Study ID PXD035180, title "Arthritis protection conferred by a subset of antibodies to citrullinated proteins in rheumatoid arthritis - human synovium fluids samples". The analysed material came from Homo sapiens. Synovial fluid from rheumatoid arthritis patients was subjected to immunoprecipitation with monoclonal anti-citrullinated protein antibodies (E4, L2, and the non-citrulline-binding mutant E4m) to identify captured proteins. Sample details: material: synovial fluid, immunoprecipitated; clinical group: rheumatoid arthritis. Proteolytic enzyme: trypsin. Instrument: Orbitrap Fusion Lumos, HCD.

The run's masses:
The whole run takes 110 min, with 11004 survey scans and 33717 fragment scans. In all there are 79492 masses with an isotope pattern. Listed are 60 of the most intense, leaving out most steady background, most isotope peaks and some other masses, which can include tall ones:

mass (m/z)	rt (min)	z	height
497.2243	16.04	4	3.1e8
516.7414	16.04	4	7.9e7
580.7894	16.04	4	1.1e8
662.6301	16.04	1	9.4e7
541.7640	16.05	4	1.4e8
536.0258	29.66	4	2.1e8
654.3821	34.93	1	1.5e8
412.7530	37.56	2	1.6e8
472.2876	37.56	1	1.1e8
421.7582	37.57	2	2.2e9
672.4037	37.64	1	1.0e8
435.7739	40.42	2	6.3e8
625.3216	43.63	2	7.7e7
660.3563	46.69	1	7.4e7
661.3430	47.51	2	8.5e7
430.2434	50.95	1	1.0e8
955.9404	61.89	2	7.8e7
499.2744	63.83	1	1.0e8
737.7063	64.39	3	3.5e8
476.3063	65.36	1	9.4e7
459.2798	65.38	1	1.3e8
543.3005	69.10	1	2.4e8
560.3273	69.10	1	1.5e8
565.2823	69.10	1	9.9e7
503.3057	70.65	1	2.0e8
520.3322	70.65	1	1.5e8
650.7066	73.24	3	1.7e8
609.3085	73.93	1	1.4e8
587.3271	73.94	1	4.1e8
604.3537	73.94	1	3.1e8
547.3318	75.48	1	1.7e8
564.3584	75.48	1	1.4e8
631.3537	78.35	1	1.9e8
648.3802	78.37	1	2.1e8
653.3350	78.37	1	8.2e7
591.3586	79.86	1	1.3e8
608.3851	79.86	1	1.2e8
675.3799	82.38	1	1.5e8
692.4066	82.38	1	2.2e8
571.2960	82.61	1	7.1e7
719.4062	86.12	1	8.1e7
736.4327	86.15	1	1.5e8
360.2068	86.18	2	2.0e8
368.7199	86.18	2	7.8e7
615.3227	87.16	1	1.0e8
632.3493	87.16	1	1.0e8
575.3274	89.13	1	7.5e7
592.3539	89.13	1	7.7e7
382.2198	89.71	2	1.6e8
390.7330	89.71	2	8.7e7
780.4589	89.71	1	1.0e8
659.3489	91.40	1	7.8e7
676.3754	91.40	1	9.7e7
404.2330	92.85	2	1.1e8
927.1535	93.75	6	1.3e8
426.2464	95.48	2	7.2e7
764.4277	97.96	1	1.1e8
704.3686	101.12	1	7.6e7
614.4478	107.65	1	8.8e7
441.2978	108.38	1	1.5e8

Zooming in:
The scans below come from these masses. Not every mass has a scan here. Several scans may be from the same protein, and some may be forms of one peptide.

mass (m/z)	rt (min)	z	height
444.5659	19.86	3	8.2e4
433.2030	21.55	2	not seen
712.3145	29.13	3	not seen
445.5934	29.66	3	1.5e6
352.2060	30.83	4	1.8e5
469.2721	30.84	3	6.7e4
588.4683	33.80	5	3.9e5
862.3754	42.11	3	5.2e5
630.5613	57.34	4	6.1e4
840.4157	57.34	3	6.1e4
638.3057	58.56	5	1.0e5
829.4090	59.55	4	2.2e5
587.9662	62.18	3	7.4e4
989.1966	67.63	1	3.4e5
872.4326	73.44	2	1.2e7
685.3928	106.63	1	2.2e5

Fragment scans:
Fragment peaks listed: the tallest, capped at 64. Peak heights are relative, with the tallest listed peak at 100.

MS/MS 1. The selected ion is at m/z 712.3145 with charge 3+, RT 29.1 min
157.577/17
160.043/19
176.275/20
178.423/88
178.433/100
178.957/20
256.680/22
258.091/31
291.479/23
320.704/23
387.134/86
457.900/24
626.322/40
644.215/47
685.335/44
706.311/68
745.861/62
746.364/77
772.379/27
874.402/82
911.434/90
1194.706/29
Peaks accounted for: y6 = 685.335, y8 +PE = 911.434, y13²⁺ = 745.861, y15²⁺ +PC[+57.0215] = 874.402, b2 +C[+57.0215]P = 258.091, b3 +E = 387.134, b5 +PC[+57.0215] = 644.215, y13²⁺ isotope = 746.364
Peptide: C[+57.0215]PEPC[+57.0215]PPPKC[+57.0215]PEPC[+57.0215]PPSK selected as M+1, 50%; C[+57.0215]PEPC[+57.0215]PPPKC[+57.0215]PEPC[+57.0215]PSPK selected as M+1, 40%
The fragments do not clearly separate these candidates.

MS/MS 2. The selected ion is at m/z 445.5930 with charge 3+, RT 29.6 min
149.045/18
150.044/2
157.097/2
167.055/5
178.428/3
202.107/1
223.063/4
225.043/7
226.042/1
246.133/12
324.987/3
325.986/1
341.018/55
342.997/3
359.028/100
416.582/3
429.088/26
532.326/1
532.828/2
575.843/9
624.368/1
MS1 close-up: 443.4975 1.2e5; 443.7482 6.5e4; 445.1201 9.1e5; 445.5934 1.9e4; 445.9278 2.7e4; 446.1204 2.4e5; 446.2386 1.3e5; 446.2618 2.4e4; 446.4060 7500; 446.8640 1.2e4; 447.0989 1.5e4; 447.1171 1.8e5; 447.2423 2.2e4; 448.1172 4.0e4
Peaks accounted for: y10²⁺ = 532.326, y11²⁺ +S = 575.843, y12²⁺ +P = 624.368, y12³⁺ = 416.582, a2 = 157.097
Peptide: SPSGVRLVGGLHR, 80%

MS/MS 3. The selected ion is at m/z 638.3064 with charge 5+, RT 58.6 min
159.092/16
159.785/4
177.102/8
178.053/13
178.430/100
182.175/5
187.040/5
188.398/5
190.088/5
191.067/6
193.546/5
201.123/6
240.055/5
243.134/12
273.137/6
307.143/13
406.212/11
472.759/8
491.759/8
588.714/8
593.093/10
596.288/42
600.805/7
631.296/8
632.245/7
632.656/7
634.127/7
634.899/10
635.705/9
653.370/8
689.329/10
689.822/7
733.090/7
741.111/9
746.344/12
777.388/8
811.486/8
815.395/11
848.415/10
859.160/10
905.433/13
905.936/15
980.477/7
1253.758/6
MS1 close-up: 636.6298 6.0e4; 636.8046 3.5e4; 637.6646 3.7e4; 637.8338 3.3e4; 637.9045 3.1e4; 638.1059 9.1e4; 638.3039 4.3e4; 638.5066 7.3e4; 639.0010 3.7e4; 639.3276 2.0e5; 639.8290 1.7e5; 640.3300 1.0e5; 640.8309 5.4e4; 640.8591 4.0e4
Peaks accounted for: y2 +C[+57.0215]K = 307.143, y3 +V = 406.212, y10²⁺ = 596.288, y11²⁺ +W = 689.329, y12²⁺ +N = 746.344, b2 +LE = 243.134, b12²⁺ = 653.370, b15²⁺ +C[+57.0215]DD = 848.415, b16²⁺ +N = 905.433, Imm-W = 159.092, b16²⁺ isotope = 905.936
Peptide: LEVLHKGVWGSVC[+57.0215]DDNWGEKEDQVVC[+57.0215]K selected as M+1, 90%

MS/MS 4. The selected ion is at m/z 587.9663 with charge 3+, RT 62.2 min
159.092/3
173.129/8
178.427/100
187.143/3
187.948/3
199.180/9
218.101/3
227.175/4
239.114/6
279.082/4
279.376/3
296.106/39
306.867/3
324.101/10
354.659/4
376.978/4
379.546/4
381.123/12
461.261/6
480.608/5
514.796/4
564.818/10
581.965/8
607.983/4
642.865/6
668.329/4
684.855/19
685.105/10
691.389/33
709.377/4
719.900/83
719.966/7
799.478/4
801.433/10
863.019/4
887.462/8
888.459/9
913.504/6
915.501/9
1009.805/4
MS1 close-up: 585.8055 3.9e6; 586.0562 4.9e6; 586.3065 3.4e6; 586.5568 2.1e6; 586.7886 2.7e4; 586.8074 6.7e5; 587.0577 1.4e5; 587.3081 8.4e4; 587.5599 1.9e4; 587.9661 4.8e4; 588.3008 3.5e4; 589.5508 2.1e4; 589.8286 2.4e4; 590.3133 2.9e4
Peaks accounted for: y7 = 915.501, y9²⁺ +GR = 564.818, y11²⁺ +GV = 642.865, y12²⁺ +P = 691.389, y12³⁺ = 461.261, y13²⁺ +G = 719.900, y14²⁺ +Y = 801.433, b2 +C[+57.0215]Y = 324.101, b3 +G = 381.123, a2 = 296.106, prec-H2O³⁺ = 581.965, Imm-W = 159.092
Peptide: C[+57.0215]YGPGVGRIWLDNVR, 90%

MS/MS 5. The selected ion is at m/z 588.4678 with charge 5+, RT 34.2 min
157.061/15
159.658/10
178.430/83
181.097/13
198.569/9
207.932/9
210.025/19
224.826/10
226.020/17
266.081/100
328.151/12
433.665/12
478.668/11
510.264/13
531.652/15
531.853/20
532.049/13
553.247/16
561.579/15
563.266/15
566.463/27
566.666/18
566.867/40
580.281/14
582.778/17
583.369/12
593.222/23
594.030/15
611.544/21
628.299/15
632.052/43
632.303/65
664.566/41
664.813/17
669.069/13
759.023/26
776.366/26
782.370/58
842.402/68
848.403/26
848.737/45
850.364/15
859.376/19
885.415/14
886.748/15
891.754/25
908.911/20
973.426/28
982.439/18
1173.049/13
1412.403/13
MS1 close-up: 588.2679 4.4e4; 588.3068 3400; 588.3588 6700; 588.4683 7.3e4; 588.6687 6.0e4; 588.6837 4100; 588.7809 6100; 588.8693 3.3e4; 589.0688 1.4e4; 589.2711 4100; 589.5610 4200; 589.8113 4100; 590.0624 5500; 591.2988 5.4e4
Peaks accounted for: y2 +C[+57.0215]S = 266.081, y5 +PTE = 593.222, b9²⁺ = 553.247, b15²⁺ = 859.376, b16²⁺ +V = 908.911, b17²⁺ +E = 973.426, b21²⁺ = 1173.049, b21³⁺ = 782.370, b23³⁺ +PT = 848.403, b15-H2O²⁺ = 850.364, PTE internal = 328.151, b23³⁺ isotope = 848.737
Peptide: SHRSYSC[+57.0215]QVTHEGSTVEKTVAPTEC[+57.0215]S selected as M+1, 90%

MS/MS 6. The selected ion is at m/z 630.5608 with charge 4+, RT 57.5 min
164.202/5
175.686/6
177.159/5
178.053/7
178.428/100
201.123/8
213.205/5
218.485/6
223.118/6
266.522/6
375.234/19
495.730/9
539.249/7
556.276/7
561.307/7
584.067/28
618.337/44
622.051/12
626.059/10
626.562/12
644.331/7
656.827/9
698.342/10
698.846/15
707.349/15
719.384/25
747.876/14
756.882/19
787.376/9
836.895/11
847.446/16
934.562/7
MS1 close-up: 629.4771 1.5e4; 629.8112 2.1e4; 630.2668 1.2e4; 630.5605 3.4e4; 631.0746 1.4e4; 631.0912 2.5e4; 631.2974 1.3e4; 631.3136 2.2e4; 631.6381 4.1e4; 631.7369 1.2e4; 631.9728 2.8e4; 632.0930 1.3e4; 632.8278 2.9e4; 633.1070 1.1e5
Peaks accounted for: y3 +SLR = 375.234, y4 +W = 561.307, y5 +G = 618.337, y6 +T = 719.384, y7 +Q = 847.446, b10²⁺ = 656.827, b11²⁺ +T = 707.349, b12²⁺ +V = 756.882, b13²⁺ +C[+57.0215] = 836.895, y8-NH3²⁺ = 495.730, b11-H2O²⁺ = 698.342, b11-NH3²⁺ = 698.846, b12-H2O²⁺ = 747.876, a2 = 201.123, prec-H2O⁴⁺ = 626.059
Peptide: VEVKHQNQWYTVC[+57.0215]QTGWSLR, 90%

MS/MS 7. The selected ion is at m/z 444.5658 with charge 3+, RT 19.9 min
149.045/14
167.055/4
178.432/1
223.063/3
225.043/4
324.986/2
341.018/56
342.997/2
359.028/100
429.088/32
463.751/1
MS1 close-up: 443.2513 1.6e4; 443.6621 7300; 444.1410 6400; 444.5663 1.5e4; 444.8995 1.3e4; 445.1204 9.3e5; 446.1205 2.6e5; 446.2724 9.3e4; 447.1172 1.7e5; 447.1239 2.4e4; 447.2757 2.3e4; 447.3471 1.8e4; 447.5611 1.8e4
Peaks accounted for: y8²⁺ = 463.751
Peptide: LYEPPAEKEQK, 45%

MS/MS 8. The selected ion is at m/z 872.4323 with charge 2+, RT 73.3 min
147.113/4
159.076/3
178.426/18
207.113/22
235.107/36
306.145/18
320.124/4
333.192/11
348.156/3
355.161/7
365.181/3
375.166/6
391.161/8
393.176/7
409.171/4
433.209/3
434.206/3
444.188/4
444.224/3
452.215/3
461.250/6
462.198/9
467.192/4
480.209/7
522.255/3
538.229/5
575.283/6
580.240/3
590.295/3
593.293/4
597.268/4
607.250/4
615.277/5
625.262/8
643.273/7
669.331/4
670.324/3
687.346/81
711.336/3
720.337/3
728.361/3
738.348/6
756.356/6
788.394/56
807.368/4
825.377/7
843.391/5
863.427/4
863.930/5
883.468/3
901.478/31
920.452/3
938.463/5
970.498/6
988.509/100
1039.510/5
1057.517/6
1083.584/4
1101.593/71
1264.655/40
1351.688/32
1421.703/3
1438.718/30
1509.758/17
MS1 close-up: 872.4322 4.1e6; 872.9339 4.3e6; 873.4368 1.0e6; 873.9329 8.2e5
Peaks accounted for: y1 +K = 147.113, y2 +W = 333.192, y3 +Q = 461.250, y4 +E = 590.295, y5 +P = 687.346, y6 +T = 788.394, y7 +L = 901.478, y8 +S = 988.509, y9 +L = 1101.593, y10 +Y = 1264.655, y11 +S = 1351.688, y12 +S = 1438.718, y13 +A = 1509.758, b2 +YA = 235.107, b3 +A = 306.145, b4 +S = 393.176, b5 +S = 480.209, b6 +Y = 643.273, b7 +L = 756.356, b8 +S = 843.391, b10 +LT = 1057.517, y3-NH3 = 444.224, y5-H2O = 669.331, y5-NH3 = 670.324, y7-H2O = 883.468, y8-H2O = 970.498, y9-H2O = 1083.584, y12-NH3 = 1421.703, b4-H2O = 375.166, b5-H2O = 462.198, b6-H2O = 625.262, b7-H2O = 738.348, b8-H2O = 825.377, b9-H2O = 938.463, b10-H2O = 1039.510, a2 = 207.113, a4 = 365.181, a5 = 452.215, a6 = 615.277, a7 = 728.361, prec-H2O²⁺ = 863.427, AS internal = 159.076, PEQ internal = 355.161, ASSY internal = 409.171, EQW internal = 444.188, prec-H2O²⁺ isotope = 863.930
Peptide: YAASSYLSLTPEQWK, 99%

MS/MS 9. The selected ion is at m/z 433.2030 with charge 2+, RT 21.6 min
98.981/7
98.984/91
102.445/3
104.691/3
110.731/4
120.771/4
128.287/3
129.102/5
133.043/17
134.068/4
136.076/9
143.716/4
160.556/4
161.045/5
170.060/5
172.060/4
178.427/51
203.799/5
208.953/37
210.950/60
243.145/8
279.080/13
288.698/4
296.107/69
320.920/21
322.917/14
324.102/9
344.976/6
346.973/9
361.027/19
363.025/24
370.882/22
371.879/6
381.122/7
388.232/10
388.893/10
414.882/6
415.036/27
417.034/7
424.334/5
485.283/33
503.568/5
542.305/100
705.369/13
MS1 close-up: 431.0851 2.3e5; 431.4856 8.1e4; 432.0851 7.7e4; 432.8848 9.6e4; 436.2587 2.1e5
Compared with scan 4, the neutral mass is about 896.49 Da lighter. The peaks in common include that scan's b2 and b3. Moved by the same mass, divided by the ion's charge: that scan's y12²⁺ to 243.145 (y5²⁺ here).
Peaks accounted for: y4 = 388.232, y5 +P = 485.283, y5²⁺ = 243.145, y6 +G = 542.305, y7 +Y = 705.369, b2 +C[+57.0215]Y = 324.102, b3 +G = 381.122, a1 = 133.043, a2 = 296.107, Imm-Y = 136.076
Peptide: C[+57.0215]YGPGVGR, 95%

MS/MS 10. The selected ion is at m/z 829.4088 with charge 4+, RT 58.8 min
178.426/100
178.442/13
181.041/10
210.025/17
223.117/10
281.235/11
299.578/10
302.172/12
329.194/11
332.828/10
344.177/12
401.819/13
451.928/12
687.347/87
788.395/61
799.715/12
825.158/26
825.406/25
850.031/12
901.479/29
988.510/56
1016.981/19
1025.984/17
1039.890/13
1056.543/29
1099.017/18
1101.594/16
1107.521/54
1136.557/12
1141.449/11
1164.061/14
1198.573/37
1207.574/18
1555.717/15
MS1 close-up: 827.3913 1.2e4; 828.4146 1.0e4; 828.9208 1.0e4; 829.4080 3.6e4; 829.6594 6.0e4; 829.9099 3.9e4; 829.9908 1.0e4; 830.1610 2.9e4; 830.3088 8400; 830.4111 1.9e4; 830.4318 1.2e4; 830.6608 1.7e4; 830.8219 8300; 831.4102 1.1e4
Peaks accounted for: y5 = 687.347, y5²⁺ = 344.177, y6 +T = 788.395, y7 +L = 901.479, y8 +S = 988.510, y9 +L = 1101.594, b20²⁺ = 1025.984, b21²⁺ +Y = 1107.521, b22²⁺ +L = 1164.061, b23²⁺ +S = 1207.574, b20-H2O²⁺ = 1016.981, b21-NH3²⁺ = 1099.017, prec-NH3⁴⁺ = 825.158, SLT internal = 302.172, prec-NH3⁴⁺ isotope = 825.406
Peptide: AGVETTTPS[+27.9949]KQSNNKYAASSYLSLTPEQWK, 5%; AGVETTTPSKQS[+27.9949]NNKYAASSYLSLTPEQWK, 5%; AGVETTTPSKQSNNKYAAS[+27.9949]SYLSLTPEQWK, 5%; AGVETTTPSKQSNNKYAASS[+27.9949]YLSLTPEQWK, 5%
Localization is not certain.

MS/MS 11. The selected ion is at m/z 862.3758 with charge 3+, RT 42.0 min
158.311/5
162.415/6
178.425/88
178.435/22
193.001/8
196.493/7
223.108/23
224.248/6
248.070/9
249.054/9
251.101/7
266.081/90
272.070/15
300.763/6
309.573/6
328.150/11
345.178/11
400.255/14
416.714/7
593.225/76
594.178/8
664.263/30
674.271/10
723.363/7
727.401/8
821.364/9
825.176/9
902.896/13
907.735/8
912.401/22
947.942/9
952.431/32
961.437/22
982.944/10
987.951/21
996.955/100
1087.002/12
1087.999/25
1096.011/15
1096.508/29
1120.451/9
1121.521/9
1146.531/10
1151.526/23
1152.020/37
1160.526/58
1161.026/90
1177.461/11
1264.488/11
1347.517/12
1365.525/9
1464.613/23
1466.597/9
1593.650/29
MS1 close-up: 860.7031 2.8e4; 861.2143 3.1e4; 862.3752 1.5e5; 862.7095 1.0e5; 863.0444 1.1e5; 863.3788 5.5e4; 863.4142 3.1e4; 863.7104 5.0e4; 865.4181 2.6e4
Peaks accounted for: y2 +C[+57.0215]S = 266.081, y5 +PTE = 593.225, y6 +A = 664.263, y10 = 1121.521, b2 +SY = 251.101, b9 = 1120.451, b10 +G = 1177.461, b11 +S = 1264.488, b12 +T = 1365.525, b13 +V = 1464.613, b14 +E = 1593.650, b17²⁺ +KTV = 961.437, b18²⁺ +A = 996.955, b20²⁺ +PT = 1096.011, b21²⁺ +E = 1160.526, y2-H2O = 248.070, b12-H2O = 1347.517, b12-H2O²⁺ = 674.271, b16-H2O²⁺ = 902.896, b17-H2O²⁺ = 952.431, b18-H2O²⁺ = 987.951, b20-H2O²⁺ = 1087.002, b21-H2O²⁺ = 1151.526, b21-NH3²⁺ = 1152.020, a2 = 223.108, PTE internal = 328.150, GSTV internal = 345.178, KTVA internal = 400.255, b20²⁺ isotope = 1096.508, b21²⁺ isotope = 1161.026
Peptide: SYS[+27.9949]C[+57.0215]QVTHEGSTVEKTVAPTEC[+57.0215]S, 45%; SYSC[+57.0215]QVT[+27.9949]HEGSTVEKTVAPTEC[+57.0215]S, 25%; S[+27.9949]YSC[+57.0215]QVTHEGSTVEKTVAPTEC[+57.0215]S, 10%
Localization is not certain.

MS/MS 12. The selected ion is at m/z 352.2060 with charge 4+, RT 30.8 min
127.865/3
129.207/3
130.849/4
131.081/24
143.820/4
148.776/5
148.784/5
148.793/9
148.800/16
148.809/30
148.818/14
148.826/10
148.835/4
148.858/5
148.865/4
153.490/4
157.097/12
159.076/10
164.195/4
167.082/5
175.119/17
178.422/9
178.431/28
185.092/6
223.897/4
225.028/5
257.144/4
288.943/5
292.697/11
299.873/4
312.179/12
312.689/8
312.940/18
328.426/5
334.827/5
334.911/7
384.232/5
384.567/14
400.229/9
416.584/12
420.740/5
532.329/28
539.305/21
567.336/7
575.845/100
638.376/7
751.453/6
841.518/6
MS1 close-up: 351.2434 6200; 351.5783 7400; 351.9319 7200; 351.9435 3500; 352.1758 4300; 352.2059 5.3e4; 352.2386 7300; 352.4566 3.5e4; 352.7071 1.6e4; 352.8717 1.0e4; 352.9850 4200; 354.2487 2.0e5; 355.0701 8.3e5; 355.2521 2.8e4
Peaks accounted for: y1 +R = 175.119, y2 +H = 312.179, y5 +GGL = 539.305, y6 +V = 638.376, y7 +L = 751.453, y10²⁺ +GVR = 532.329, y11²⁺ +S = 575.845, y11³⁺ = 384.232, y12³⁺ +P = 416.584, y12⁴⁺ = 312.689, b2 +AS = 159.076, y11-NH3²⁺ = 567.336, a2 = 131.081, GV internal = 157.097, SP-H2O internal = 167.082, SP internal = 185.092, SGVR internal = 400.229
Peptide: ASPSGVRLVGGLHR, 99%

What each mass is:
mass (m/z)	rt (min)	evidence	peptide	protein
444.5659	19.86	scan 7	LYEPPAEKEQK (only a guess)	CD5L, if the peptide is right
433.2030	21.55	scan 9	C[+57.0215]YGPGVGR	CD5L
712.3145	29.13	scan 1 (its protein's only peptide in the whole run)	C[+57.0215]PEPC[+57.0215]PPPKC[+57.0215]PEPC[+57.0215]PPSK selected as M+1 (uncertain)	SPRR2F, if the peptide is right (rests on one peptide)
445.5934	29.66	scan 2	SPSGVRLVGGLHR (uncertain)	CD5L, if the peptide is right
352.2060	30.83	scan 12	ASPSGVRLVGGLHR	CD5L
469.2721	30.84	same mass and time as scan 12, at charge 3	ASPSGVRLVGGLHR	CD5L
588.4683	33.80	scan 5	SHRSYSC[+57.0215]QVTHEGSTVEKTVAPTEC[+57.0215]S selected as M+1	IGLC2 (or a close relative)
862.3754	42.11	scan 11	SYS[+27.9949]C[+57.0215]QVTHEGSTVEKTVAPTEC[+57.0215]S (site uncertain)	IGLC2 (or a close relative)
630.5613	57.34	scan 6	VEVKHQNQWYTVC[+57.0215]QTGWSLR	CD5L
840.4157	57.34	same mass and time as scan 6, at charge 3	VEVKHQNQWYTVC[+57.0215]QTGWSLR	CD5L
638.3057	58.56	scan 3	LEVLHKGVWGSVC[+57.0215]DDNWGEKEDQVVC[+57.0215]K selected as M+1	CD5L
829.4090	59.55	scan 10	AGVETTTPS[+27.9949]KQSNNKYAASSYLSLTPEQWK (only a guess)	IGLC2 (or a close relative), if the peptide is right
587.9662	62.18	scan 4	C[+57.0215]YGPGVGRIWLDNVR	CD5L
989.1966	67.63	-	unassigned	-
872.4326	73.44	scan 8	YAASSYLSLTPEQWK	IGLC2 (or a close relative)
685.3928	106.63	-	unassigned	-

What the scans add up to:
- Scans 3, 4, 6, 9 and 12: 5 peptides of CD5 antigen-like (CD5L, O43866). These scans cover residues 19-32, 151-170, 257-283 and 300-314 of its 347 residues. Scans 2 and 7 may belong here too.
- Scans 5, 8 and 11: 3 peptides of Immunoglobulin lambda constant 2 (IGLC2, P0DOY2). These scans cover residues 66-106 of its 106 residues. Each could also come from a close relative. Scan 10 may belong here too.